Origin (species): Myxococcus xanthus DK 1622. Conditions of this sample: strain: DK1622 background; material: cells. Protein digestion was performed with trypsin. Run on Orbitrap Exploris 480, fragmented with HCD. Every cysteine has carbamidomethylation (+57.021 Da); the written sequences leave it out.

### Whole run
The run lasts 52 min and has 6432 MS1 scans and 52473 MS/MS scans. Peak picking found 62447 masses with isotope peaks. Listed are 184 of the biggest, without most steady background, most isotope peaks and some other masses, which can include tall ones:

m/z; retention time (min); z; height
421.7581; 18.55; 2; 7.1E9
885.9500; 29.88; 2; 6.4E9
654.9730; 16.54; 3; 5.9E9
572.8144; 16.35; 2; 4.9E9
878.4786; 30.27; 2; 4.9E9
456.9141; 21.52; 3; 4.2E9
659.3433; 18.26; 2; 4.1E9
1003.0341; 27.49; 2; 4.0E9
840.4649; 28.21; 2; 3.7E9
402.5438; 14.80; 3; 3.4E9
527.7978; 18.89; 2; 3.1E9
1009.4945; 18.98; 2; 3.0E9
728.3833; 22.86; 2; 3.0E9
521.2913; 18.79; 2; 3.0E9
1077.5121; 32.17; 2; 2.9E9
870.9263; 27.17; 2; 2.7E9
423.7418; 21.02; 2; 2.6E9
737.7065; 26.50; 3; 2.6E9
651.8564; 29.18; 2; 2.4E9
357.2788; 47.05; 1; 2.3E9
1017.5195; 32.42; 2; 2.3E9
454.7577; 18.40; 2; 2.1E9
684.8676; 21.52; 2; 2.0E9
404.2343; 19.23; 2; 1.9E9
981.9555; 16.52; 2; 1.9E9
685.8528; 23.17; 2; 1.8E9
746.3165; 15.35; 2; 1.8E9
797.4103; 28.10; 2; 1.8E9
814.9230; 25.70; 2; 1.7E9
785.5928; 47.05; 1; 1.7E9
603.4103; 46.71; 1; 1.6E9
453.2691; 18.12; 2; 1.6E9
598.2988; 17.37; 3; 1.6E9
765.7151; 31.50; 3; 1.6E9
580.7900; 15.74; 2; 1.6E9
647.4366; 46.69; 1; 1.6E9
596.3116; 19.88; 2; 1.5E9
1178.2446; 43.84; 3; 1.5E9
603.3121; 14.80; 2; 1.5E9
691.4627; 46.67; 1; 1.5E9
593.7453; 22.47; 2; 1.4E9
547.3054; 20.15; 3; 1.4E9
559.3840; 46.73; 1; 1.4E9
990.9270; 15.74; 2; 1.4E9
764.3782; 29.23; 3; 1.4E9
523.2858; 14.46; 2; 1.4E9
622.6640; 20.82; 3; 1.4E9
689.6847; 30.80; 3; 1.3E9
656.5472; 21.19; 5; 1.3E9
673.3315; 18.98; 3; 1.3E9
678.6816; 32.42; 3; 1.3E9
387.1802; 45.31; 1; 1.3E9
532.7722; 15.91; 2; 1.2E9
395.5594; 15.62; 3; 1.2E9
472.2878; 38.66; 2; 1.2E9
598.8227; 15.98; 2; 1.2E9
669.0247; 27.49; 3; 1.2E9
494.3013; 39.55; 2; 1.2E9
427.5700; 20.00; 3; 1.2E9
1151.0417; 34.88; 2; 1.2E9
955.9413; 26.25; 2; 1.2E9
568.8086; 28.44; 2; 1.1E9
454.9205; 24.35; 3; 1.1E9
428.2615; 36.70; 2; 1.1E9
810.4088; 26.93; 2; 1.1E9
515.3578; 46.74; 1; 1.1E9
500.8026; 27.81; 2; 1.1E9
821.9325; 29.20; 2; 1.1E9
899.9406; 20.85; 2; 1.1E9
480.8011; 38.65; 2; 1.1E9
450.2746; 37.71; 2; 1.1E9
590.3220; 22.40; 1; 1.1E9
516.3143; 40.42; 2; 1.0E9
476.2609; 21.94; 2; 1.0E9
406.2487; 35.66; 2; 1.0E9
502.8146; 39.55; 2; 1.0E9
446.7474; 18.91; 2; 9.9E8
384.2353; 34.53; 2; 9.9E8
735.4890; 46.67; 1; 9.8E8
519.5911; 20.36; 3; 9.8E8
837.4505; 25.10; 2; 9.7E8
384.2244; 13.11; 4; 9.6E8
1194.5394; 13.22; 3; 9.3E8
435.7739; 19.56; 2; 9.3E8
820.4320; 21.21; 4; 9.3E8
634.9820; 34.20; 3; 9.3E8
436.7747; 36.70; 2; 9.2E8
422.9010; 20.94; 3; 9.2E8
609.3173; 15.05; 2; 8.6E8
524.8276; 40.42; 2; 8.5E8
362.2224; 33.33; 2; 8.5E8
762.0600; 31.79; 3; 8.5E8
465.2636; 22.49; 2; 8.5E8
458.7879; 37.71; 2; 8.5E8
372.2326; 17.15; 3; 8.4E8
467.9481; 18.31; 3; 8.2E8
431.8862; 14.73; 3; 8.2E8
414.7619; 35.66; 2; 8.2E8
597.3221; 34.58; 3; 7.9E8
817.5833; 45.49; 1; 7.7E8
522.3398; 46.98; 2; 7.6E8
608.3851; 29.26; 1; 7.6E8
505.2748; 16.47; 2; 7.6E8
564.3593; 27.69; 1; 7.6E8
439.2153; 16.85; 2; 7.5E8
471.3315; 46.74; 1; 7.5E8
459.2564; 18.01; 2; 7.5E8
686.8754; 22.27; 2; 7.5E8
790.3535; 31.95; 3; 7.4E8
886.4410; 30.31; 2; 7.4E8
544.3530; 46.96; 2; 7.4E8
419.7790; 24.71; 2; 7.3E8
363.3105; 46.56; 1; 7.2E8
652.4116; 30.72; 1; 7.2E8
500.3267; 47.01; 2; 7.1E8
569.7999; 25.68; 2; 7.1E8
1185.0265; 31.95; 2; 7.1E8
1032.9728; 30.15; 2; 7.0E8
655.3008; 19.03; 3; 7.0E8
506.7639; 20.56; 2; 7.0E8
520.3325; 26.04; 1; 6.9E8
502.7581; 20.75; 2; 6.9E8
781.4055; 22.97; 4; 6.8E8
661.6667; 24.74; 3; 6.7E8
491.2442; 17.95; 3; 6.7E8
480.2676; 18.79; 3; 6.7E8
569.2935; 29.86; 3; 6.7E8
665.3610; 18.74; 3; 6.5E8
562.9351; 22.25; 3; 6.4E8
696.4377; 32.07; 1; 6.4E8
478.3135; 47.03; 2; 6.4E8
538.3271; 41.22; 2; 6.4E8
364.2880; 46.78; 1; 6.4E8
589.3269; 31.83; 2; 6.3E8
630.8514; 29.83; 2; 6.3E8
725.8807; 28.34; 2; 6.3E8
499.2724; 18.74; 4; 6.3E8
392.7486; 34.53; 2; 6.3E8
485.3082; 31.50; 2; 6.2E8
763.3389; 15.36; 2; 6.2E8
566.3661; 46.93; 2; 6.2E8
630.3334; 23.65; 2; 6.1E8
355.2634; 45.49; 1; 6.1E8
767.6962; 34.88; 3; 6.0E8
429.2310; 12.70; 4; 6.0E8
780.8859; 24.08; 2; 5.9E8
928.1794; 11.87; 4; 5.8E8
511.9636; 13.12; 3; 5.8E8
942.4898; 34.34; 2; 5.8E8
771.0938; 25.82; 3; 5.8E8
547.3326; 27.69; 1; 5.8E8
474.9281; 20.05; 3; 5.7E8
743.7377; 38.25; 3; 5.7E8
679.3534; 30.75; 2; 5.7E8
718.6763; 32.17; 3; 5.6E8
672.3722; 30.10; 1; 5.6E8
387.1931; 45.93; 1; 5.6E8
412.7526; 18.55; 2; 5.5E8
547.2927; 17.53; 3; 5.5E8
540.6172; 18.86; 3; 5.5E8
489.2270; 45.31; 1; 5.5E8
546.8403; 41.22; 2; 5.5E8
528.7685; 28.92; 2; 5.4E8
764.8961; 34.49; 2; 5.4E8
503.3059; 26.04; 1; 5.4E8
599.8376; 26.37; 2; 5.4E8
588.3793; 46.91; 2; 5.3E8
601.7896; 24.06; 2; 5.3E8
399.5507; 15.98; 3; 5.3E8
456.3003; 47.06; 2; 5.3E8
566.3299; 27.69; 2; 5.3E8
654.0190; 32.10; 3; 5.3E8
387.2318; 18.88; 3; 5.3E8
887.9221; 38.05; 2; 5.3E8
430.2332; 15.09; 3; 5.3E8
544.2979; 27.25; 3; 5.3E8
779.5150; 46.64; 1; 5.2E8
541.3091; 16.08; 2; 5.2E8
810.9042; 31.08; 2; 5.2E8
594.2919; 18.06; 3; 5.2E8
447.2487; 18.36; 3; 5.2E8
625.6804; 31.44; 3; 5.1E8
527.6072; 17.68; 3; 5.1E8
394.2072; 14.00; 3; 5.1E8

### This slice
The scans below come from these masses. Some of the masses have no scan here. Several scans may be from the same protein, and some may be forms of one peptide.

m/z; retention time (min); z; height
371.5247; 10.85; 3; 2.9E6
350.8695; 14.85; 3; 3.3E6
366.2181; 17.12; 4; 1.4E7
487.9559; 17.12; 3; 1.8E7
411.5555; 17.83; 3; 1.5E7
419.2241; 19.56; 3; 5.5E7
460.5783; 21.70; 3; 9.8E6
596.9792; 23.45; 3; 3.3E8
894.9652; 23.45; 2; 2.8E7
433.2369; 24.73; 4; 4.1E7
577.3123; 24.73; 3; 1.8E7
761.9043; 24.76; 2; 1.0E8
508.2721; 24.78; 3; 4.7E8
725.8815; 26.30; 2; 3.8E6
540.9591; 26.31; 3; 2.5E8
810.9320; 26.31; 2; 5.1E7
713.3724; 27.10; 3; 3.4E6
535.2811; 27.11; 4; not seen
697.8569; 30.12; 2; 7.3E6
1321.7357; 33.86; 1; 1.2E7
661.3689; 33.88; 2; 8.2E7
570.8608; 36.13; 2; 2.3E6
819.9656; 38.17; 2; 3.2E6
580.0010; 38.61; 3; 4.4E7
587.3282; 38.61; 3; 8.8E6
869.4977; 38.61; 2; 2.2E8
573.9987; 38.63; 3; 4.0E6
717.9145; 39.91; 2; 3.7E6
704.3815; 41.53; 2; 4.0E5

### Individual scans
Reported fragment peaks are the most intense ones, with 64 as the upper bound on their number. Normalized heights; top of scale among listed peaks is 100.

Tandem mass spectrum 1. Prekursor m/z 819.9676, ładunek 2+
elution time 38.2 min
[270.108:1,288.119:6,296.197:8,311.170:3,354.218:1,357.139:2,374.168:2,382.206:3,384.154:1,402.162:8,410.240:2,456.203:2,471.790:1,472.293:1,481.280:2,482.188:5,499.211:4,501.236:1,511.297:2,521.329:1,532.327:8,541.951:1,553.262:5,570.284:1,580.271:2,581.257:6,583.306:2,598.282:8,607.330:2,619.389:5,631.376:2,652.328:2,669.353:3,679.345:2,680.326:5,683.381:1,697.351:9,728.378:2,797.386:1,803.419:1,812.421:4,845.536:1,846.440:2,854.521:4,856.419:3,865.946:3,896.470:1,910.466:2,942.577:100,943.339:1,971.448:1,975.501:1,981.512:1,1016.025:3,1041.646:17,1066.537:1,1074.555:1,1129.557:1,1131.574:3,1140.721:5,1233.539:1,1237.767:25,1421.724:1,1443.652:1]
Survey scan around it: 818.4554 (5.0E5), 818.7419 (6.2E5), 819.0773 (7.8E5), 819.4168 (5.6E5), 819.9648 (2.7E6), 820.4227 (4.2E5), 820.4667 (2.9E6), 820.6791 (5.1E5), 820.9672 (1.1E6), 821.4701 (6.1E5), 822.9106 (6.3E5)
Peak identities:
m/z 532.327: y4
m/z 845.536: y7
m/z 942.577: y8
m/z 471.790: y8²⁺
m/z 1041.646: y9
m/z 521.329: y9²⁺
m/z 1140.721: y10
m/z 1237.767: y11
m/z 619.389: y11²⁺
m/z 288.119: b3
m/z 402.162: b4
m/z 499.211: b5
m/z 598.282: b6
m/z 697.351: b7
m/z 270.108: b3-H2O
m/z 384.154: b4-H2O
m/z 482.188: b5-NH3
m/z 580.271: b6-H2O
m/z 581.257: b6-NH3
m/z 679.345: b7-H2O
m/z 680.326: b7-NH3
m/z 374.168: a4
m/z 669.353: a7
m/z 296.197: int. PVV
m/z 311.170: int. NPV
m/z 382.206: int. ANPV
m/z 410.240: int. NPVV
m/z 472.293: y8²⁺+i
Peptide candidates:
1) SEANPVVPTLVPLFR [confident]

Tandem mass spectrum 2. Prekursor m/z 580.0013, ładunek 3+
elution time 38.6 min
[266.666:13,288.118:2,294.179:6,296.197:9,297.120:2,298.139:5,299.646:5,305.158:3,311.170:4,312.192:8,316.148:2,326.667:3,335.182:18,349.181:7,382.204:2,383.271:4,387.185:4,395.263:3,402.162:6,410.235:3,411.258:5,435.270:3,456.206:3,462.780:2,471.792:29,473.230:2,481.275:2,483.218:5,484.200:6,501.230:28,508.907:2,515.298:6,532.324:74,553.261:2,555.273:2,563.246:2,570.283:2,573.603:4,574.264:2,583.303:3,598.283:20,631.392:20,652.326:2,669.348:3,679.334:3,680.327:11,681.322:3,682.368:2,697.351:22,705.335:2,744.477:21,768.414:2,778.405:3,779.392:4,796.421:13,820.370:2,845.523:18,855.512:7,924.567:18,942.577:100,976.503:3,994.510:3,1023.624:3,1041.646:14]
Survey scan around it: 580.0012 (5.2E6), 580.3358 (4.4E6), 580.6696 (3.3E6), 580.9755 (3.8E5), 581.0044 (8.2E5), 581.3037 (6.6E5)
Relative to scan 1, this peptide measures about 99.06 Da heavier. The peaks in common include that scan's y4, y7, y8, y8²⁺ and y9. Moved by the same mass: that scan's b3 to 387.185 (b4 here), b4 to 501.230 (b5 here), b5 to 598.283 (b6 here), b6 to 697.351 (b7 here), b7 to 796.421 (b8 here).
Peak identities:
m/z 435.270: y3
m/z 532.324: y4
m/z 266.666: y4²⁺
m/z 631.392: y5
m/z 744.477: y6
m/z 845.523: y7
m/z 942.577: y8
m/z 471.792: y8²⁺
m/z 1041.646: y9
m/z 316.148: b3
m/z 387.185: b4
m/z 501.230: b5
m/z 598.283: b6
m/z 697.351: b7
m/z 796.421: b8
m/z 305.158: y2-NH3
m/z 515.298: y4-NH3
m/z 924.567: y8-H2O
m/z 298.139: b3-H2O
m/z 483.218: b5-H2O
m/z 484.200: b5-NH3
m/z 679.334: b7-H2O
m/z 680.327: b7-NH3
m/z 778.405: b8-H2O
m/z 779.392: b8-NH3
m/z 976.503: b10-H2O
m/z 288.118: int. SEA
m/z 294.179: int. PTL-H2O
m/z 296.197: int. PVV
m/z 311.170: int. NPV
m/z 312.192: int. PTL
m/z 402.162: int. SEAN
m/z 411.258: int. VPTL
Peptide candidates:
1) VSEANPVVPTLVPLFR [confident]

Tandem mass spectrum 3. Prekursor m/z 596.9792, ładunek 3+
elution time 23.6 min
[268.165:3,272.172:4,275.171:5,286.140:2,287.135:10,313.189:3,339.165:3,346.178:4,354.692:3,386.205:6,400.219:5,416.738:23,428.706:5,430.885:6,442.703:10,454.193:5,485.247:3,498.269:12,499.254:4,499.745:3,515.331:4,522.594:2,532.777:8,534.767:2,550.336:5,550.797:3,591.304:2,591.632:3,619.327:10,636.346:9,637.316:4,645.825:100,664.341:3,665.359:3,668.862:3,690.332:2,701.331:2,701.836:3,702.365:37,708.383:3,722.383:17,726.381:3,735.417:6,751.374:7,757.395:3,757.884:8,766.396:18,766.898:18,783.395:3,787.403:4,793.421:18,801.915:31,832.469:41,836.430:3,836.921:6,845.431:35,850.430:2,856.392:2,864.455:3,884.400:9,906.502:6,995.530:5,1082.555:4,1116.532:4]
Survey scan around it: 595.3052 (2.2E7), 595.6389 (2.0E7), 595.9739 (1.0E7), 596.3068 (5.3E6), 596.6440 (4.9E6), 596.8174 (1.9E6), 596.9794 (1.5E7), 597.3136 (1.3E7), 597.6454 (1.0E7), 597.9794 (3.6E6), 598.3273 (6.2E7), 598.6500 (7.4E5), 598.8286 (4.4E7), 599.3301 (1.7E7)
Peak identities:
m/z 708.383: y5
m/z 354.692: y5²⁺
m/z 532.777: y9²⁺
m/z 645.825: y11²⁺
m/z 702.365: y12²⁺
m/z 766.396: y13²⁺
m/z 801.915: y14²⁺
m/z 845.431: y15²⁺
m/z 386.205: b4
m/z 619.327: b12²⁺
m/z 346.178: y5-NH3²⁺
m/z 637.316: y11-NH3²⁺
m/z 757.395: y13-H2O²⁺
m/z 757.884: y13-NH3²⁺
m/z 836.430: y15-H2O²⁺
m/z 836.921: y15-NH3²⁺
m/z 591.304: precursor-NH3³⁺
m/z 286.140: int. VAD
m/z 287.135: int. SAQ
m/z 313.189: int. AQL
m/z 400.219: int. SAQL
m/z 766.898: y13²⁺+i
Peptide candidates:
1) VSAQLPEAVADRYVDR [confident]

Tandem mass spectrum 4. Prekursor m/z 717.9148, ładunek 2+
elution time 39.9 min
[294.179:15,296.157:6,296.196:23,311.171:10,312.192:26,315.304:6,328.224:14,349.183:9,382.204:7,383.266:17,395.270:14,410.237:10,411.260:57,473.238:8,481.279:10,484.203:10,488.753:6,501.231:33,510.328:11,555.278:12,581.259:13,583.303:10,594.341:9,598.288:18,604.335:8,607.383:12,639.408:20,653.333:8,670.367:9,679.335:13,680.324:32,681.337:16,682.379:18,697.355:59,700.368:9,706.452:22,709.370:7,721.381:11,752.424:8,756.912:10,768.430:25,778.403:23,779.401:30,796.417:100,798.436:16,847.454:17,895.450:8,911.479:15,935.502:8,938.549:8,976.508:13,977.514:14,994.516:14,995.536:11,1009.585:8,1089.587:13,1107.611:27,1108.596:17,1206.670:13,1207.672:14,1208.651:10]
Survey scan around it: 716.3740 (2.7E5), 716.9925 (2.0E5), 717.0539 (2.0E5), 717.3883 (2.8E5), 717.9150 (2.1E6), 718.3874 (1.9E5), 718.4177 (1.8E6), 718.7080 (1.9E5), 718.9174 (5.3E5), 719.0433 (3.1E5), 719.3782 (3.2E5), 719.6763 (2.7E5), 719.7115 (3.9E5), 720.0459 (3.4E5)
Against scan 2, the neutral mass is about 303.17 Da lighter. The peaks in common include scan 2's b5, b6, b7 and b8. Shifted by that mass: scan 2's y5 to 328.224 (y3 here), y8 to 639.408 (y6 here).
Peak identities:
m/z 328.224: y3
m/z 639.408: y6
m/z 501.231: b5
m/z 598.288: b6
m/z 697.355: b7
m/z 796.417: b8
m/z 994.516: b10
m/z 1107.611: b11
m/z 1206.670: b12
m/z 484.203: b5-NH3
m/z 581.259: b6-NH3
m/z 679.335: b7-H2O
m/z 680.324: b7-NH3
m/z 778.403: b8-H2O
m/z 779.401: b8-NH3
m/z 976.508: b10-H2O
m/z 1089.587: b11-H2O
m/z 473.238: a5
m/z 768.430: a8
m/z 294.179: int. PTL-H2O
m/z 296.196: int. PVV
m/z 311.171: int. NPV
m/z 312.192: int. PTL
m/z 410.237: int. NPVV
m/z 411.260: int. VPTL
m/z 607.383: int. PVVPTL
m/z 977.514: b10-H2O+i
m/z 1207.672: b12+i
Peptide candidates:
1) VSEANPVVPTLVPL [confident]

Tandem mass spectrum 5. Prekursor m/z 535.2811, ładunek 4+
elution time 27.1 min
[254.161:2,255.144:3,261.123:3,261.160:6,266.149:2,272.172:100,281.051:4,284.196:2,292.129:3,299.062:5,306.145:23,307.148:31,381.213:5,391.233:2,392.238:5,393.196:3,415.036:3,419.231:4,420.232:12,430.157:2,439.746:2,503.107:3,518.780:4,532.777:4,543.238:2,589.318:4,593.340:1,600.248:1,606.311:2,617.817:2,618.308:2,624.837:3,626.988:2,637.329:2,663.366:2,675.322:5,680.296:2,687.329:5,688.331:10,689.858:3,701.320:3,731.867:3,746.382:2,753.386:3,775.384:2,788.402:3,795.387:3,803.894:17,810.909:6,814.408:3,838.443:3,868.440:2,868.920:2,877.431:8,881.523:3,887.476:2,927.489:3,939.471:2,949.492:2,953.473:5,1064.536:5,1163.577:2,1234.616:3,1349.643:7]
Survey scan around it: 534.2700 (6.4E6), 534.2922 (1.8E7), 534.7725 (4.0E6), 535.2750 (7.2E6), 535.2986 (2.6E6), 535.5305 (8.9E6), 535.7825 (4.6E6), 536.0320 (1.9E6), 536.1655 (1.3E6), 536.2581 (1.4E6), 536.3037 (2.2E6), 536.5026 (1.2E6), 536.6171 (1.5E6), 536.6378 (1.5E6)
Peak identities:
m/z 272.172: y2
m/z 701.320: y6
m/z 814.408: y7
m/z 1064.536: y9
m/z 532.777: y9²⁺
m/z 753.386: y13²⁺
m/z 810.909: y14²⁺
m/z 939.471: y17²⁺
m/z 261.160: b2
m/z 254.161: y2-H2O
m/z 255.144: y2-NH3
m/z 292.129: int. FGS
m/z 430.157: int. AEND
Peptide candidates:
1) LFGSIDAVDRLHLAENDPR [fairly confident]

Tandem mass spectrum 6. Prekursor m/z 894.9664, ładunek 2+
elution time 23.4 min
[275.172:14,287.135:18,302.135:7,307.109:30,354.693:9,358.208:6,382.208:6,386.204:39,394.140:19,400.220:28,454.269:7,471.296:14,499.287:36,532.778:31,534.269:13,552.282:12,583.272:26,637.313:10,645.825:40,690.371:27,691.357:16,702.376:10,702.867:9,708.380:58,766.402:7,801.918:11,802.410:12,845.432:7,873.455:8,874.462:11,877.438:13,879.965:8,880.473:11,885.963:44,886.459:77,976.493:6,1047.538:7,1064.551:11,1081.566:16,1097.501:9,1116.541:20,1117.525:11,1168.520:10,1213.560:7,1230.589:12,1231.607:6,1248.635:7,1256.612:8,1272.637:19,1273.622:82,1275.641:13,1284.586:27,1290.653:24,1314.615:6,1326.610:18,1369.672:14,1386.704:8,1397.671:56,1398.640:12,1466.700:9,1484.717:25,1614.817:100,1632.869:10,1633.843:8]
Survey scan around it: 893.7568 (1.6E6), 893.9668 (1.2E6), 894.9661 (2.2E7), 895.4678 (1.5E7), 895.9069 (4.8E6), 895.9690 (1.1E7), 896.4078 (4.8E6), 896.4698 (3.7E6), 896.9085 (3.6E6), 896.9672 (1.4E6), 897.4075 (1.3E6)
The same neutral mass as scan 3, at another charge and at about the same time. Recurring here: scan 3's b4, y5, y9²⁺, y11²⁺, y12²⁺, y13²⁺, y14²⁺ and y15²⁺.
Peak identities:
m/z 552.282: y4
m/z 708.380: y5
m/z 1064.551: y9
m/z 532.778: y9²⁺
m/z 1290.653: y11
m/z 645.825: y11²⁺
m/z 702.376: y12²⁺
m/z 766.402: y13²⁺
m/z 801.918: y14²⁺
m/z 845.432: y15²⁺
m/z 386.204: b4
m/z 499.287: b5
m/z 1081.566: b11
m/z 1614.817: b15
m/z 534.269: y4-H2O
m/z 690.371: y5-H2O
m/z 691.357: y5-NH3
m/z 976.493: y8-NH3
m/z 1047.538: y9-NH3
m/z 1272.637: y11-H2O
m/z 1273.622: y11-NH3
m/z 637.313: y11-NH3²⁺
m/z 1386.704: y12-NH3
m/z 358.208: a4
m/z 471.296: a5
m/z 885.963: precursor-H2O²⁺
m/z 886.459: precursor-NH3²⁺
m/z 287.135: int. SAQ
m/z 400.220: int. SAQL
m/z 583.272: int. PEAVAD
Peptide candidates:
1) VSAQLPEAVADRYVDR [confident]
Apparently also in the isolation window: VSDYGTATRDFALSCGA (2+, m/z 895.91): b3 302.135, y3 307.109, y4 394.140, y10 1097.501, b12 1284.586, y13 1326.610, b13 1397.671

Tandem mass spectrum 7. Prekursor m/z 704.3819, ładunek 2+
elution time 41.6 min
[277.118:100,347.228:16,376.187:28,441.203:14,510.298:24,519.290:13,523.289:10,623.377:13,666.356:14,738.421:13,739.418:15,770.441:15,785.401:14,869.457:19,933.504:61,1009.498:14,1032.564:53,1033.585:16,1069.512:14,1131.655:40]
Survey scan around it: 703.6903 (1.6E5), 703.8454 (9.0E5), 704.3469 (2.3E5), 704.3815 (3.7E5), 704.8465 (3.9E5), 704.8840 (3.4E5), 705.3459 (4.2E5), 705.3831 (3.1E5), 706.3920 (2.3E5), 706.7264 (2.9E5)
Peak identities:
m/z 347.228: y3
m/z 510.298: y4
m/z 623.377: y5
m/z 770.441: y6
m/z 933.504: y7
m/z 1032.564: y8
m/z 1131.655: y9
m/z 277.118: b2
m/z 376.187: b3
m/z 785.401: b6
m/z 523.289: int. VYFL
Peptide candidates:
1) FEVVYFLYSLK [confident]

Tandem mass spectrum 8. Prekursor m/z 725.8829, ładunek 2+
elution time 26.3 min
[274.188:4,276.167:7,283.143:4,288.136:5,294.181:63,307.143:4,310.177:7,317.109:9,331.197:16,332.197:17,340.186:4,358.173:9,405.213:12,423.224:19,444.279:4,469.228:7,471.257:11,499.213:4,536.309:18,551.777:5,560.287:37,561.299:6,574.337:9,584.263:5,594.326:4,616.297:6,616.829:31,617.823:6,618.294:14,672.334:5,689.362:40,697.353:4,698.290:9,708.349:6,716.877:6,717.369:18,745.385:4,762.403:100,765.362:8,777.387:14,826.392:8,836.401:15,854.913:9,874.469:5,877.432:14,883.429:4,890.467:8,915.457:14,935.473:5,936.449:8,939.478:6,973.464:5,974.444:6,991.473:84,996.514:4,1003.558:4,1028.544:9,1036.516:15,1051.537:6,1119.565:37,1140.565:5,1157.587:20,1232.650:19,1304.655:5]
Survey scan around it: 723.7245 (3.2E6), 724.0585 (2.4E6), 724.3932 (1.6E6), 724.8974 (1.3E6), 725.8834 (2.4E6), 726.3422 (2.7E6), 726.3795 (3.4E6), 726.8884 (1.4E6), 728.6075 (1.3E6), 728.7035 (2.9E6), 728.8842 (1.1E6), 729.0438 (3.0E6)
Peak identities:
m/z 294.181: y2
m/z 423.224: y3
m/z 536.309: y4
m/z 762.403: y6
m/z 877.432: y7
m/z 991.473: y8
m/z 1119.565: y9
m/z 560.287: y9²⁺
m/z 1232.650: y10
m/z 616.829: y10²⁺
m/z 332.197: b3
m/z 574.337: b5
m/z 689.362: b6
m/z 915.457: b8
m/z 1028.544: b9
m/z 1157.587: b10
m/z 1304.655: b11
m/z 405.213: y3-H2O
m/z 973.464: y8-H2O
m/z 974.444: y8-NH3
m/z 551.777: y9-NH3²⁺
m/z 672.334: b6-NH3
m/z 1140.565: b10-NH3
m/z 716.877: precursor-H2O²⁺
m/z 717.369: precursor-NH3²⁺
m/z 340.186: int. PEL
m/z 358.173: int. KND
m/z 469.228: int. PELE
m/z 471.257: int. LKND
m/z 616.297: int. PELEF
Peptide candidates:
1) AFLKNDPELEFK [confident]

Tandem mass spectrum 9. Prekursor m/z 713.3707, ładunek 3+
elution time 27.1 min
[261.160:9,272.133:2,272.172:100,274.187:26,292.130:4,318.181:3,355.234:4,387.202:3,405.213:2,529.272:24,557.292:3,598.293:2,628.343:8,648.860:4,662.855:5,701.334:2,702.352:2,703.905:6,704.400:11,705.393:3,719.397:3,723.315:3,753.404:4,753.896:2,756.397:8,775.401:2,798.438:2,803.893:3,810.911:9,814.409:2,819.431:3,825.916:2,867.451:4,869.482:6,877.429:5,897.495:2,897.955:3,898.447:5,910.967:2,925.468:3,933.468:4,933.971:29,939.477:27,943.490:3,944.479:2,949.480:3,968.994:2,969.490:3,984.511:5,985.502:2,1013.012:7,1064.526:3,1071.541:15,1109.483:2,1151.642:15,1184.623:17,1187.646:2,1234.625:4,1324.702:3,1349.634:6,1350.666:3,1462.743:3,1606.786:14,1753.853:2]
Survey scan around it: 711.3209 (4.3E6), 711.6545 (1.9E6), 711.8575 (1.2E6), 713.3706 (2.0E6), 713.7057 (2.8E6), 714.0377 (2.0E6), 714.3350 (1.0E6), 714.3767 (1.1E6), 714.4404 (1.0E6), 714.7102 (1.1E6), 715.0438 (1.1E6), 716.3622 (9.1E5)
The same neutral mass as scan 5, at another charge and at about the same time. The peaks in common include scan 5's b2, y2, y7, y13²⁺, y14²⁺ and y17²⁺.
Peak identities:
m/z 272.172: y2
m/z 387.202: y3
m/z 814.409: y7
m/z 753.404: y13²⁺
m/z 810.911: y14²⁺
m/z 867.451: y15²⁺
m/z 910.967: y16²⁺
m/z 939.477: y17²⁺
m/z 1013.012: y18²⁺
m/z 261.160: b2
m/z 318.181: b3
m/z 405.213: b4
m/z 1187.646: b11
m/z 1324.702: b12
m/z 662.855: b12²⁺
m/z 719.397: b13²⁺
m/z 819.431: b15²⁺
m/z 933.971: b17²⁺
m/z 529.272: b10-NH3²⁺
m/z 925.468: b17-NH3²⁺
m/z 272.133: int. DR
m/z 292.130: int. FGS
Peptide candidates:
1) LFGSIDAVDRLHLAENDPR [confident]
Apparently also in the isolation window: LQLSDLQVPGAER (2+, m/z 713.39): b3 355.234, b5 557.292, y6 628.343, y7 756.397, b7 798.438, y8 869.482, y9 984.511, y10 1071.541, y11 1184.623

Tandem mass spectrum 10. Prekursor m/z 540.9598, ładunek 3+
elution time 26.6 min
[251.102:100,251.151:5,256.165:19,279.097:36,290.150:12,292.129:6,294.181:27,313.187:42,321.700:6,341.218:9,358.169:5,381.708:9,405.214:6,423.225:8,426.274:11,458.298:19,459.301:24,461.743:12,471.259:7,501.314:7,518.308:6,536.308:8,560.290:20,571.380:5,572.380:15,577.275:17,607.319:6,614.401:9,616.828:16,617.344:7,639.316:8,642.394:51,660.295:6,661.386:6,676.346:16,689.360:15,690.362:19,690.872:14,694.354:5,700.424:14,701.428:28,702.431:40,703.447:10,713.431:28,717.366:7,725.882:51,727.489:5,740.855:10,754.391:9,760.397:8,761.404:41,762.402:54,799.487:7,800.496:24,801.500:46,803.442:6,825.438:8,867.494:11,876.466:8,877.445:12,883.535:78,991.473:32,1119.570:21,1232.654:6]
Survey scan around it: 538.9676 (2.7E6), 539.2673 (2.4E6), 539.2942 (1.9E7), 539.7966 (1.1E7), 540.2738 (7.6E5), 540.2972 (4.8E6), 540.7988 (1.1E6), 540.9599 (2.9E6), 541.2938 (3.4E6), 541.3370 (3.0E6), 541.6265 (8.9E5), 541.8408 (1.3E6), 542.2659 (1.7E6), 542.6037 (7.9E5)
Against scan 8, this peptide measures about 170.11 Da heavier. The two peak together, so the shorter may have broken off the longer in the ion source. Shared peaks include scan 8's y3, y4, y6, y8, y9, y9²⁺, y10 and y10²⁺.
Peak identities:
m/z 294.181: y2
m/z 423.225: y3
m/z 536.308: y4
m/z 762.402: y6
m/z 381.708: y6²⁺
m/z 991.473: y8
m/z 1119.570: y9
m/z 560.290: y9²⁺
m/z 1232.654: y10
m/z 616.828: y10²⁺
m/z 690.362: y11²⁺
m/z 725.882: y12²⁺
m/z 761.404: y13²⁺
m/z 405.214: y3-H2O
m/z 717.366: y12-NH3²⁺
m/z 290.150: int. AAF
m/z 471.259: int. LKND
Peptide candidates:
1) VAAFLKNDPELEFK [confident]
Apparently also in the isolation window: GFSIVAAEMR (2+, m/z 540.78): b3 292.129, y5 577.275, y6 676.346, y8 876.466

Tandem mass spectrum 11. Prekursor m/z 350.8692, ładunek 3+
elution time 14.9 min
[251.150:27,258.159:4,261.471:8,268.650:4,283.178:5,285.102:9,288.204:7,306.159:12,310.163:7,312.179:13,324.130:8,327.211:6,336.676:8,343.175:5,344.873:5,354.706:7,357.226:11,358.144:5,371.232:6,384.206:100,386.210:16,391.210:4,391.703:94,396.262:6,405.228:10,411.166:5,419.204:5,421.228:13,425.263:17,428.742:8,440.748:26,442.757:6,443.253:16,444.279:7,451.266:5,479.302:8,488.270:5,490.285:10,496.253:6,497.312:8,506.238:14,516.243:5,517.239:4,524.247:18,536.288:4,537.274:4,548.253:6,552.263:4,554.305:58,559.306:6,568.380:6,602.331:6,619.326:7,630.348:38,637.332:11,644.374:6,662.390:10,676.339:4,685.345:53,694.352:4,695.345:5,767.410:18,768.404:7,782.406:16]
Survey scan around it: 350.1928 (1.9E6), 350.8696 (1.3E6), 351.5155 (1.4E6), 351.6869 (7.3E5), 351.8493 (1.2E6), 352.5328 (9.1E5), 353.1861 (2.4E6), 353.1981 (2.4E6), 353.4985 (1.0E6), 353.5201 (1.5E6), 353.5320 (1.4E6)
Peak identities:
m/z 444.279: y4
m/z 559.306: y5
m/z 630.348: y6
m/z 767.410: y7
m/z 384.206: y7²⁺
m/z 440.748: y8²⁺
m/z 490.285: y9²⁺
m/z 694.352: b7
m/z 676.339: b7-H2O
m/z 344.873: precursor-H2O³⁺
m/z 324.130: int. HAD
m/z 411.166: int. HADS
Peptide candidates:
1) AVIHADSLPK [confident]

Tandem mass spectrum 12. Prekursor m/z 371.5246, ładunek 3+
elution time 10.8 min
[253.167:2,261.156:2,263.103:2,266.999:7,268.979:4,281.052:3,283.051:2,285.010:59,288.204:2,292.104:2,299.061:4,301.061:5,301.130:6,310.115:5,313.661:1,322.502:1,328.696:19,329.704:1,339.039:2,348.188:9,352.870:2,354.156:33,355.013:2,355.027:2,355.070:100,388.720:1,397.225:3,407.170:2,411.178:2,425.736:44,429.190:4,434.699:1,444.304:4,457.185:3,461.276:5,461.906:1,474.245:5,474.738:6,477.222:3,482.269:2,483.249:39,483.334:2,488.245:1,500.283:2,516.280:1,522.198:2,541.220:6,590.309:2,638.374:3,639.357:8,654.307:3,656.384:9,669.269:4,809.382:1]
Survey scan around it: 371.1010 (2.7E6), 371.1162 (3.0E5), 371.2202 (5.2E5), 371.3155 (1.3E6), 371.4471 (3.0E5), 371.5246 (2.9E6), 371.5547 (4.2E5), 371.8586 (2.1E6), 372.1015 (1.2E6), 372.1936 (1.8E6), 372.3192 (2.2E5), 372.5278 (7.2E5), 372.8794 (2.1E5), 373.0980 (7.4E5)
Peak identities:
m/z 444.304: y3
m/z 656.384: y5
m/z 328.696: y5²⁺
m/z 397.225: y6²⁺
m/z 425.736: y7²⁺
m/z 483.249: y8²⁺
m/z 322.502: y8³⁺
m/z 263.103: b2
m/z 457.185: b4
m/z 669.269: b6
m/z 638.374: y5-H2O
m/z 639.357: y5-NH3
m/z 474.245: y8-H2O²⁺
m/z 474.738: y8-NH3²⁺
m/z 429.190: a4
m/z 310.115: int. DGH
m/z 407.170: int. DGHP
m/z 482.269: int. PDLR
Peptide candidates:
1) FDGHPDLRR [confident]
Apparently also in the isolation window: M(+15.99)GHAGAIISGGK (3+, m/z 372.19): y3 261.156, y4 348.188, b6 541.220, b7 654.307

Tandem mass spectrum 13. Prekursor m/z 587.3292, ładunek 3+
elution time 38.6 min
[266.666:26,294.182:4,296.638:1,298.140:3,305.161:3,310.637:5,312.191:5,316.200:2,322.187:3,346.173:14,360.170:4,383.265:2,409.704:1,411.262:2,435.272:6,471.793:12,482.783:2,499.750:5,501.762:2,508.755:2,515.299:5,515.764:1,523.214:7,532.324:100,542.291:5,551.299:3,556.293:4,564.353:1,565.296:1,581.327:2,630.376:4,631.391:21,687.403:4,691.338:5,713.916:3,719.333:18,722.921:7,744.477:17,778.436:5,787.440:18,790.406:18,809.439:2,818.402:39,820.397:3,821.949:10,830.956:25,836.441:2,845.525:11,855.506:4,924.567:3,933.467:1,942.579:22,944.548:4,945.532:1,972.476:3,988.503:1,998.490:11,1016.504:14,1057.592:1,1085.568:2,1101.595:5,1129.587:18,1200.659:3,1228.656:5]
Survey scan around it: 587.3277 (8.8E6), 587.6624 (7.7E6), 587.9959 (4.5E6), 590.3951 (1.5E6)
Peak identities: no ion series assigned
Peptide candidates: not identified

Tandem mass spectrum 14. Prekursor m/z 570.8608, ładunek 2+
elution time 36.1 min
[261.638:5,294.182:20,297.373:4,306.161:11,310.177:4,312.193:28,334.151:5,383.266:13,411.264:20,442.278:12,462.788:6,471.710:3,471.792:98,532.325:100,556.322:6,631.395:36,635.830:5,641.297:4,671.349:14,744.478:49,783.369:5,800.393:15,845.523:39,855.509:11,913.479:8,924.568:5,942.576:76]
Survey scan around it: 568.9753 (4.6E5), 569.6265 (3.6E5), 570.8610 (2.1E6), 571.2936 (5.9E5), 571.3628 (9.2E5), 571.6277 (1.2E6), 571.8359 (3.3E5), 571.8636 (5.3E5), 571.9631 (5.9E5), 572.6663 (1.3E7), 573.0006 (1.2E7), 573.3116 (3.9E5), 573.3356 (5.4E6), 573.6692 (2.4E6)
Relative to scan 1, this peptide measures about 498.21 Da lighter. Shared peaks include scan 1's y4, y7, y8 and y8²⁺.
Peak identities:
m/z 532.325: y4
m/z 631.395: y5
m/z 744.478: y6
m/z 845.523: y7
m/z 942.576: y8
m/z 471.792: y8²⁺
m/z 924.568: y8-H2O
m/z 462.788: y8-H2O²⁺
m/z 294.182: int. PTL-H2O
m/z 312.193: int. PTL
Peptide candidates:
1) VVPTLVPLFR [confident]

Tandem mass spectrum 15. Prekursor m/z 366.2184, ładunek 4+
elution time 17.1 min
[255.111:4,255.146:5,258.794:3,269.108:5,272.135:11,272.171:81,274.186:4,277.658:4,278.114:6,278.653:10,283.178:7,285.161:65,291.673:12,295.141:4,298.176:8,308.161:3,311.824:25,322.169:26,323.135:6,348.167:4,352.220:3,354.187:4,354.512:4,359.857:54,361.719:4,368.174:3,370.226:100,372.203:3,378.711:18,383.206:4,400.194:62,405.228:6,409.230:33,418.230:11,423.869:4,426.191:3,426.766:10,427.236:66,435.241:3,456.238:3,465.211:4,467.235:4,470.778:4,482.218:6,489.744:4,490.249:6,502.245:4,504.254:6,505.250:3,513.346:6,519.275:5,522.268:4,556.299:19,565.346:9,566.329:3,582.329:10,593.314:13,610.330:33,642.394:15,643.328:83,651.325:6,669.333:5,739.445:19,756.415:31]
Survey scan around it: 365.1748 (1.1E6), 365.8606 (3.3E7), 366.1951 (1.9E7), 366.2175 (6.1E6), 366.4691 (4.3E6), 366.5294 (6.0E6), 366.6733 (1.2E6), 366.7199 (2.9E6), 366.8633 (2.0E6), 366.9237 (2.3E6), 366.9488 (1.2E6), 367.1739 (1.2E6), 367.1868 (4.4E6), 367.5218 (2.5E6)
Peak identities:
m/z 513.346: y4
m/z 642.394: y5
m/z 739.445: y6
m/z 370.226: y6²⁺
m/z 426.766: y7²⁺
m/z 272.135: b2
m/z 400.194: b3
m/z 610.330: b5
m/z 255.111: b2-NH3
m/z 372.203: a3
m/z 361.719: precursor-H2O⁴⁺
m/z 383.206: int. PER
Peptide candidates:
1) DRQPLIPERPIK [confident]

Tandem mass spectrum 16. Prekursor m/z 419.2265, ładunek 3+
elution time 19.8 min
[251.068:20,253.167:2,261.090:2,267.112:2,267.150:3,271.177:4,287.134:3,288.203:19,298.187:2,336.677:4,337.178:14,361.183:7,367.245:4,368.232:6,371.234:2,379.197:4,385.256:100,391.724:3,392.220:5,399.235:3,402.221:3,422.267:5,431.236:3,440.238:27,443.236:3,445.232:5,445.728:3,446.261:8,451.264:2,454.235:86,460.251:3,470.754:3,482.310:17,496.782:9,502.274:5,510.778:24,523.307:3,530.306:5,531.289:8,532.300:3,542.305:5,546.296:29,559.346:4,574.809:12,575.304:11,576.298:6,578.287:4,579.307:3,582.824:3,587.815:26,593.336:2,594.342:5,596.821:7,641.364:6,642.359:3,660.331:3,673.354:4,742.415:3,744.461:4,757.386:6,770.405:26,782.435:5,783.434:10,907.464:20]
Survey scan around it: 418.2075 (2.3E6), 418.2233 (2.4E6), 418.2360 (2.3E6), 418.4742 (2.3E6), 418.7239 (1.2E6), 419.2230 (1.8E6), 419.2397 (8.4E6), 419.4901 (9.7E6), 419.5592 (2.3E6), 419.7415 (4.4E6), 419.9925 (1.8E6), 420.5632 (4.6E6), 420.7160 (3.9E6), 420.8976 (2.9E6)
Compared with scan 6, this peptide measures about 533.26 Da lighter. Shifted by that mass, divided by the ion's charge: scan 6's y9 to 531.289 (y5 here), y11 to 757.386 (y7 here), y11²⁺ to 379.197 (y7²⁺ here).
Peak identities:
m/z 361.183: y3
m/z 460.251: y4
m/z 531.289: y5
m/z 660.331: y6
m/z 757.386: y7
m/z 379.197: y7²⁺
Peptide candidates:
1) VSAQLPEAVADR [fairly confident]

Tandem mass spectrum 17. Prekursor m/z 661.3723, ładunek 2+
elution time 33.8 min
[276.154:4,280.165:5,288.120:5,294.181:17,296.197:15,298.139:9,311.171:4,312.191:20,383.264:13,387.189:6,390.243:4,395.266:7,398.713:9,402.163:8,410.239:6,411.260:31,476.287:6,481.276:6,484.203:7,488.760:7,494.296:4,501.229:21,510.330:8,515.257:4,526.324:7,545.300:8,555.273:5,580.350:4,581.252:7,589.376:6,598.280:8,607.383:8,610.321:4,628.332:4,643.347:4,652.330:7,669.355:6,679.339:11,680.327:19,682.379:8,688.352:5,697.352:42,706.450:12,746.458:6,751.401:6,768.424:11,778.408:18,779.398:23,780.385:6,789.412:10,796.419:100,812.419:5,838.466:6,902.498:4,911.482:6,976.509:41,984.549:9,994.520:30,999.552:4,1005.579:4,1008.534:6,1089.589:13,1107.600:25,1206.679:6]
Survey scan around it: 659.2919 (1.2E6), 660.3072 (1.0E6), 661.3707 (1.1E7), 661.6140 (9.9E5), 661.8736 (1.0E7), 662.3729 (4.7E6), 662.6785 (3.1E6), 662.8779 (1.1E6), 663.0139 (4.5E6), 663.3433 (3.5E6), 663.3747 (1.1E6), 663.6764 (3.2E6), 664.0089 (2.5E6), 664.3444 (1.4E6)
Relative to scan 4, the neutral mass is about 113.09 Da lighter. Shared peaks include scan 4's b5, b6, b7, b8, b10, b11 and b12. Moved by the same mass: scan 4's y6 to 526.324 (y5 here).
Peak identities:
m/z 526.324: y5
m/z 387.189: b4
m/z 501.229: b5
m/z 598.280: b6
m/z 697.352: b7
m/z 796.419: b8
m/z 994.520: b10
m/z 1107.600: b11
m/z 1206.679: b12
m/z 411.260: y4-H2O
m/z 607.383: y6-H2O
m/z 706.450: y7-H2O
m/z 298.139: b3-H2O
m/z 484.203: b5-NH3
m/z 581.252: b6-NH3
m/z 679.339: b7-H2O
m/z 680.327: b7-NH3
m/z 778.408: b8-H2O
m/z 779.398: b8-NH3
m/z 976.509: b10-H2O
m/z 1089.589: b11-H2O
m/z 669.355: a7
m/z 768.424: a8
m/z 288.120: int. SEA
m/z 294.181: int. PTL-H2O
m/z 296.197: int. PVV
m/z 311.171: int. NPV
m/z 312.191: int. PTL
m/z 402.163: int. SEAN
m/z 410.239: int. NPVV
m/z 494.296: int. PVVPT
Peptide candidates:
1) VSEANPVVPTLVP [confident]

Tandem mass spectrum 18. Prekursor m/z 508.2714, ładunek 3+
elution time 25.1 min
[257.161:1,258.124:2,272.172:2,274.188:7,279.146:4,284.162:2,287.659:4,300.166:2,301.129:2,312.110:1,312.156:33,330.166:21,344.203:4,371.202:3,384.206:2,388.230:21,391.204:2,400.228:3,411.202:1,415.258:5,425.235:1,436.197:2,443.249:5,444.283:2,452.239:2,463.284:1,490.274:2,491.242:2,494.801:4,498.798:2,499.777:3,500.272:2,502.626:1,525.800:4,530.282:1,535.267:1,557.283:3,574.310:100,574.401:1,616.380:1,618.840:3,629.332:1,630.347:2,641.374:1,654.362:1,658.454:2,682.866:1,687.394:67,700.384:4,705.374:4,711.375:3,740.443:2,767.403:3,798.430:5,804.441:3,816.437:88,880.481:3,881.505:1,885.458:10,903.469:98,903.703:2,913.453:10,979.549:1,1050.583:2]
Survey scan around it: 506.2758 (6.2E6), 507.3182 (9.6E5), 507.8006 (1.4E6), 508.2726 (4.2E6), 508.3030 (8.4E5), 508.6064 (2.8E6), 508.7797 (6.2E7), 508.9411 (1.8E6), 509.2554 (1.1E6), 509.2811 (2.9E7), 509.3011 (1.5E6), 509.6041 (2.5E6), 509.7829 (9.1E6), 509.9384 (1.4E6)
Relative to scan 11, this peptide measures about 472.21 Da heavier. Shared peaks include scan 11's y4, y6, y7, y7²⁺ and y9²⁺.
Peak identities:
m/z 444.283: y4
m/z 630.347: y6
m/z 767.403: y7
m/z 384.206: y7²⁺
m/z 880.481: y8
m/z 979.549: y9
m/z 490.274: y9²⁺
m/z 1050.583: y10
m/z 525.800: y10²⁺
m/z 618.840: y11²⁺
m/z 654.362: y12²⁺
m/z 682.866: y13²⁺
m/z 711.375: y14²⁺
Peptide candidates:
1) TGGAWAVIHADSLPK [fairly confident]
Apparently also in the isolation window: LVVGLVGM(+15.99)GR (2+, m/z 508.80): y4 436.197, y5 535.267, y7 705.374, y8 804.441

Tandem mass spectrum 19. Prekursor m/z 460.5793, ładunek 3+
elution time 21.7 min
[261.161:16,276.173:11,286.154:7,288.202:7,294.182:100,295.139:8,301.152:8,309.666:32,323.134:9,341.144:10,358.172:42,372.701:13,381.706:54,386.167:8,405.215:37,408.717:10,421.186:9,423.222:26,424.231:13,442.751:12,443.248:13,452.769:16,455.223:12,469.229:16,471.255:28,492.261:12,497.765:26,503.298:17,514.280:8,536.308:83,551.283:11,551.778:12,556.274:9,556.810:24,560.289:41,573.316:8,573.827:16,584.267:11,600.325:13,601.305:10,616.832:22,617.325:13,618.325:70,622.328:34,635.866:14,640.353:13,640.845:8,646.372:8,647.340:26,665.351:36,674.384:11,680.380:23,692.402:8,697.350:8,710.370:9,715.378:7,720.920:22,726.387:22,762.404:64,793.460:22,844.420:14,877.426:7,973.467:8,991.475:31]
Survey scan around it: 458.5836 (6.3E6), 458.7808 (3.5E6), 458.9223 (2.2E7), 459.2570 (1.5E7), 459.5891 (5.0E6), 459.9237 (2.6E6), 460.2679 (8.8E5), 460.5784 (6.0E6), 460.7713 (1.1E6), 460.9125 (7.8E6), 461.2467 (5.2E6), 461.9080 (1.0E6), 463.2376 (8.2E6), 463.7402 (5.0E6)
Relative to scan 8, this peptide measures about 71.04 Da lighter. Recurring here: that scan's y2, y3, y4, y6, y7, y8, y9²⁺ and y10²⁺. Moved by the same mass: that scan's b3 to 261.161 (b2 here), b5 to 503.298 (b4 here), b6 to 618.325 (b5 here), b8 to 844.420 (b7 here).
Peak identities:
m/z 294.182: y2
m/z 423.222: y3
m/z 536.308: y4
m/z 665.351: y5
m/z 762.404: y6
m/z 381.706: y6²⁺
m/z 877.426: y7
m/z 991.475: y8
m/z 560.289: y9²⁺
m/z 616.832: y10²⁺
m/z 261.161: b2
m/z 503.298: b4
m/z 618.325: b5
m/z 309.666: b5²⁺
m/z 715.378: b6
m/z 844.420: b7
m/z 276.173: y2-H2O
m/z 405.215: y3-H2O
m/z 647.340: y5-H2O
m/z 372.701: y6-H2O²⁺
m/z 973.467: y8-H2O
m/z 551.283: y9-H2O²⁺
m/z 551.778: y9-NH3²⁺
m/z 601.305: b5-NH3
m/z 301.152: b5-NH3²⁺
m/z 358.172: int. KND
m/z 455.223: int. KNDP
m/z 469.229: int. PELE
m/z 471.255: int. LKND
Peptide candidates:
1) FLKNDPELEFK [confident]

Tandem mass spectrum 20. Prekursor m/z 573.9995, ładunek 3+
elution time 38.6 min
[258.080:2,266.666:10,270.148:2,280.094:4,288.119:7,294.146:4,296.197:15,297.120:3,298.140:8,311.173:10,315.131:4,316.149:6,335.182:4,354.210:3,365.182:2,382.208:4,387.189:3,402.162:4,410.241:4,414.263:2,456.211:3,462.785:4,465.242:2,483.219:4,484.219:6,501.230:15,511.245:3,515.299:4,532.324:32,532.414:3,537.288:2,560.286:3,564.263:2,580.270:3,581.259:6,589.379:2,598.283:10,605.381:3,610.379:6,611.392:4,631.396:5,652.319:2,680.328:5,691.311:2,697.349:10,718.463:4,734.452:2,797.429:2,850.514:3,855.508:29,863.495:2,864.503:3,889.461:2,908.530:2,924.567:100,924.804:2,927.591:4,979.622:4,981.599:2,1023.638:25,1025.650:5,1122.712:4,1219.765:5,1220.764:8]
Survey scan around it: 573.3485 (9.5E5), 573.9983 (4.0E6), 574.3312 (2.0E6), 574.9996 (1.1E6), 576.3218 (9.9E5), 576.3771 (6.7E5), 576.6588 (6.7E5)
Relative to scan 2, the neutral mass is about 18.01 Da lighter. Shared peaks include that scan's b3, b4, b5, b6, b7, y4, y4²⁺ and y5. Moved by the same mass, divided by the ion's charge: that scan's y8 to 924.567, y8²⁺ to 462.785, y9 to 1023.638.
Peak identities:
m/z 532.324: y4
m/z 266.666: y4²⁺
m/z 631.396: y5
m/z 414.263: y7²⁺
m/z 924.567: y8
m/z 462.785: y8²⁺
m/z 1023.638: y9
m/z 1122.712: y10
m/z 1219.765: y11
m/z 610.379: y11²⁺
m/z 316.149: b3
m/z 387.189: b4
m/z 501.230: b5
m/z 598.283: b6
m/z 697.349: b7
m/z 515.299: y4-NH3
m/z 298.140: b3-H2O
m/z 483.219: b5-H2O
m/z 580.270: b6-H2O
m/z 581.259: b6-NH3
m/z 680.328: b7-NH3
m/z 288.119: int. SEA
m/z 296.197: int. PVV
m/z 297.120: int. EAN-H2O
m/z 311.173: int. NPV
m/z 315.131: int. EAN
m/z 382.208: int. ANPV
m/z 402.162: int. SEAN
m/z 410.241: int. NPVV
m/z 1220.764: y11+i
Peptide candidates:
1) VSEANPVVPT(-18.01)LVPLFR [fairly confident]

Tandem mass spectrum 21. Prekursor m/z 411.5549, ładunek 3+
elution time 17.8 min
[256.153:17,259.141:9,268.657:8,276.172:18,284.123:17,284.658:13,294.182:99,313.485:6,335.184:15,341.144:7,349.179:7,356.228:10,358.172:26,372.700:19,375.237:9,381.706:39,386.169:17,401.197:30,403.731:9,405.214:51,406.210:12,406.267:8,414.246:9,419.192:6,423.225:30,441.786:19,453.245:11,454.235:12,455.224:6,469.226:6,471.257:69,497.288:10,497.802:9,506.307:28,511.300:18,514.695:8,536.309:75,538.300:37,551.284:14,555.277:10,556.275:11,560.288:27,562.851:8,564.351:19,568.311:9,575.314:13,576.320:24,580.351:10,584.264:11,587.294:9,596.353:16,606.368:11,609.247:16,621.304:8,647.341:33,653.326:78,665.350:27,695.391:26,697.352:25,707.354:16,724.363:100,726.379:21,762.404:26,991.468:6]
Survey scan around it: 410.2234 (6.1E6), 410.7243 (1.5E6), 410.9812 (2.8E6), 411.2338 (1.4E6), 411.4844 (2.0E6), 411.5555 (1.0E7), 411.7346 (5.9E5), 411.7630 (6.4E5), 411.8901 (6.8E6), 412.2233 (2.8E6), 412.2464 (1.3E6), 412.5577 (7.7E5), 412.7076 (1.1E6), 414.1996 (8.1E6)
Relative to scan 19, this peptide measures about 147.07 Da lighter. Shared peaks include that scan's y2, y3, y4, y5, y6, y6²⁺, y8 and y9²⁺. Shifted by that mass: scan 19's b4 to 356.228 (b3 here), b5 to 471.257 (b4 here), b6 to 568.311 (b5 here), b7 to 697.352 (b6 here).
Peak identities:
m/z 294.182: y2
m/z 423.225: y3
m/z 536.309: y4
m/z 268.657: y4²⁺
m/z 665.350: y5
m/z 762.404: y6
m/z 381.706: y6²⁺
m/z 991.468: y8
m/z 560.288: y9²⁺
m/z 356.228: b3
m/z 471.257: b4
m/z 568.311: b5
m/z 284.658: b5²⁺
m/z 697.352: b6
m/z 349.179: b6²⁺
m/z 276.172: y2-H2O
m/z 405.214: y3-H2O
m/z 647.341: y5-H2O
m/z 372.700: y6-H2O²⁺
m/z 453.245: b4-H2O
m/z 551.284: b5-NH3
m/z 358.172: int. KND
m/z 455.224: int. KNDP
m/z 469.226: int. PELE
Peptide candidates:
1) LKNDPELEFK [confident]

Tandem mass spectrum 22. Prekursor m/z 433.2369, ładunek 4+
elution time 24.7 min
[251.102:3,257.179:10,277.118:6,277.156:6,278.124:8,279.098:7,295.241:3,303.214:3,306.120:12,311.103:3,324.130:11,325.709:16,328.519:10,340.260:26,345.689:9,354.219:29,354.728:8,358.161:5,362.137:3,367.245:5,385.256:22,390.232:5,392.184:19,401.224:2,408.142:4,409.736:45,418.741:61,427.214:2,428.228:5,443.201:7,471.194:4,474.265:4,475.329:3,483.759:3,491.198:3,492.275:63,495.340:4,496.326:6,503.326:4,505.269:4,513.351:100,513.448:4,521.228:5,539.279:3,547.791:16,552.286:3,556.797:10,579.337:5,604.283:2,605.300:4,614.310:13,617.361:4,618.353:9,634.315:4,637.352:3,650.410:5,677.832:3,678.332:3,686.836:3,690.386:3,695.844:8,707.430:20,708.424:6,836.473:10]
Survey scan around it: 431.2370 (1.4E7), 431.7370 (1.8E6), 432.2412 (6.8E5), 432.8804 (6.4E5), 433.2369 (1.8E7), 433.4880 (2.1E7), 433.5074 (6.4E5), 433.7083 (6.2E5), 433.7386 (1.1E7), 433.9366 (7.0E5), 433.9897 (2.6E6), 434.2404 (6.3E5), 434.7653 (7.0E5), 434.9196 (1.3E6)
Peak identities:
m/z 303.214: y2
m/z 513.351: y4
m/z 257.179: y4²⁺
m/z 650.410: y5
m/z 325.709: y5²⁺
m/z 707.430: y6
m/z 354.219: y6²⁺
m/z 836.473: y7
m/z 418.741: y7²⁺
m/z 492.275: y8²⁺
m/z 328.519: y8³⁺
m/z 556.797: y9²⁺
m/z 614.310: y10²⁺
m/z 695.844: y11²⁺
m/z 340.260: b3
m/z 503.326: b4
m/z 618.353: b5
m/z 495.340: y4-H2O
m/z 496.326: y4-NH3
m/z 409.736: y7-H2O²⁺
m/z 483.759: y8-NH3²⁺
m/z 547.791: y9-H2O²⁺
m/z 605.300: y10-H2O²⁺
m/z 686.836: y11-H2O²⁺
m/z 475.329: a4
m/z 251.102: int. YD-CO
m/z 277.118: int. EF
m/z 277.156: int. LY
m/z 279.098: int. YD
m/z 306.120: int. EGH-H2O
m/z 324.130: int. EGH
m/z 367.245: int. PLR
m/z 392.184: int. LYD
m/z 408.142: int. YDE
m/z 505.269: int. LLYD
m/z 521.228: int. LYDE
Peptide candidates:
1) ILLYDEFEGHPLRK [confident]

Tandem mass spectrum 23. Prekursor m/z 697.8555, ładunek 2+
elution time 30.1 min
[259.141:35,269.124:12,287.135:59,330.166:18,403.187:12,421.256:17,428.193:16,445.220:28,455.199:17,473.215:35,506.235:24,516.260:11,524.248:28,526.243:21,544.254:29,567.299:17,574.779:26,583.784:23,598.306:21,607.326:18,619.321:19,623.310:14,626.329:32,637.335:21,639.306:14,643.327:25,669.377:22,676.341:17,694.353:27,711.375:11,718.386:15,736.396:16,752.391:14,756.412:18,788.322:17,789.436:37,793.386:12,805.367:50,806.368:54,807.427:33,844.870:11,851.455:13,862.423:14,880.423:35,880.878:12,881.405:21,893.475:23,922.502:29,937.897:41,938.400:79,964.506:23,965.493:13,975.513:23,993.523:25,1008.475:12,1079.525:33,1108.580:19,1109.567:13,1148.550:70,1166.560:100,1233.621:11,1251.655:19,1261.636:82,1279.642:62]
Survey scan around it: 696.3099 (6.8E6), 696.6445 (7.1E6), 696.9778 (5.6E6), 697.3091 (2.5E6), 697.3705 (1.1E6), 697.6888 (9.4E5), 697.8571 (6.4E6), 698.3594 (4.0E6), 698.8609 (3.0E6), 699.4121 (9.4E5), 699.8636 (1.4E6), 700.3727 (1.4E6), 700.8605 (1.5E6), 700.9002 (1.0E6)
Relative to scan 18, this peptide measures about 128.10 Da lighter. Shifted by that mass: scan 18's y7 to 639.306 (y6 here), y8 to 752.391 (y7 here), y9 to 851.455 (y8 here), y10 to 922.502 (y9 here).
Peak identities:
m/z 639.306: y6
m/z 752.391: y7
m/z 851.455: y8
m/z 922.502: y9
m/z 1108.580: y10
m/z 287.135: b4
m/z 473.215: b5
m/z 544.254: b6
m/z 643.327: b7
m/z 756.412: b8
m/z 893.475: b9
m/z 964.506: b10
m/z 1079.525: b11
m/z 1166.560: b12
m/z 583.784: b12²⁺
m/z 1279.642: b13
m/z 269.124: b4-H2O
m/z 455.199: b5-H2O
m/z 526.243: b6-H2O
m/z 1148.550: b12-H2O
m/z 574.779: b12-H2O²⁺
m/z 1261.636: b13-H2O
m/z 259.141: a4
m/z 445.220: a5
m/z 516.260: a6
m/z 1251.655: a13
m/z 421.256: int. AVIH
Peptide candidates:
1) TGGAWAVIHADSLP [confident]

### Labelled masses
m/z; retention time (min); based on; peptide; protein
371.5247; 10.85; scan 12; FDGHPDLRR; nuoC
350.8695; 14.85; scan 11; AVIHADSLPK; nuoC
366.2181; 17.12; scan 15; DRQPLIPERPIK; nuoC
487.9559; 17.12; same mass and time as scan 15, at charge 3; DRQPLIPERPIK; nuoC
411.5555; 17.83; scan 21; LKNDPELEFK; nuoC
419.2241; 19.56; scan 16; VSAQLPEAVADR; nuoC
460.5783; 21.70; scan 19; FLKNDPELEFK; nuoC
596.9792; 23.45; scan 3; VSAQLPEAVADRYVDR; nuoC
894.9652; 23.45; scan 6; VSAQLPEAVADRYVDR; nuoC
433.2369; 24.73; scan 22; ILLYDEFEGHPLRK; nuoC
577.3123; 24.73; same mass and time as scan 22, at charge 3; ILLYDEFEGHPLRK; nuoC
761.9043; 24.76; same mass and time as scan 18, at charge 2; TGGAWAVIHADSLPK; nuoC
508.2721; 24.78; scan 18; TGGAWAVIHADSLPK; nuoC
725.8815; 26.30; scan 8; AFLKNDPELEFK; nuoC
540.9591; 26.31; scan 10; VAAFLKNDPELEFK; nuoC
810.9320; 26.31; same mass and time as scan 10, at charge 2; VAAFLKNDPELEFK; nuoC
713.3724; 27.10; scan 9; LFGSIDAVDRLHLAENDPR; nuoC
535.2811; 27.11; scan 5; LFGSIDAVDRLHLAENDPR; nuoC
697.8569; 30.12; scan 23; TGGAWAVIHADSLP; nuoC
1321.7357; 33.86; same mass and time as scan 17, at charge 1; VSEANPVVPTLVP; nuoC
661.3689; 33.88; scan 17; VSEANPVVPTLVP; nuoC
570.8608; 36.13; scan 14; VVPTLVPLFR; nuoC
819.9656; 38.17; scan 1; SEANPVVPTLVPLFR; nuoC
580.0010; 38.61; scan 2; VSEANPVVPTLVPLFR; nuoC
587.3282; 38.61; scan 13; not assigned; -
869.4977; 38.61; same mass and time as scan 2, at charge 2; VSEANPVVPTLVPLFR; nuoC
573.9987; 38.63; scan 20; VSEANPVVPT(-18.01)LVPLFR; nuoC
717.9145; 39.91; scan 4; VSEANPVVPTLVPL; nuoC
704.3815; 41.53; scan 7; FEVVYFLYSLK; nuoC

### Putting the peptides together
- Scans 1, 2, 3, 4, 5, 6, 7, 8, 9, 10, 11, 12, 14, 15, 16, 17, 18, 19, 20, 21, 22 and 23: 19 peptides of NADH-quinone oxidoreductase subunit C (nuoC, A0A4Y6CT84). These scans cover residues 4-78, 89-104, 121-143 and 149-160 of its 172 residues.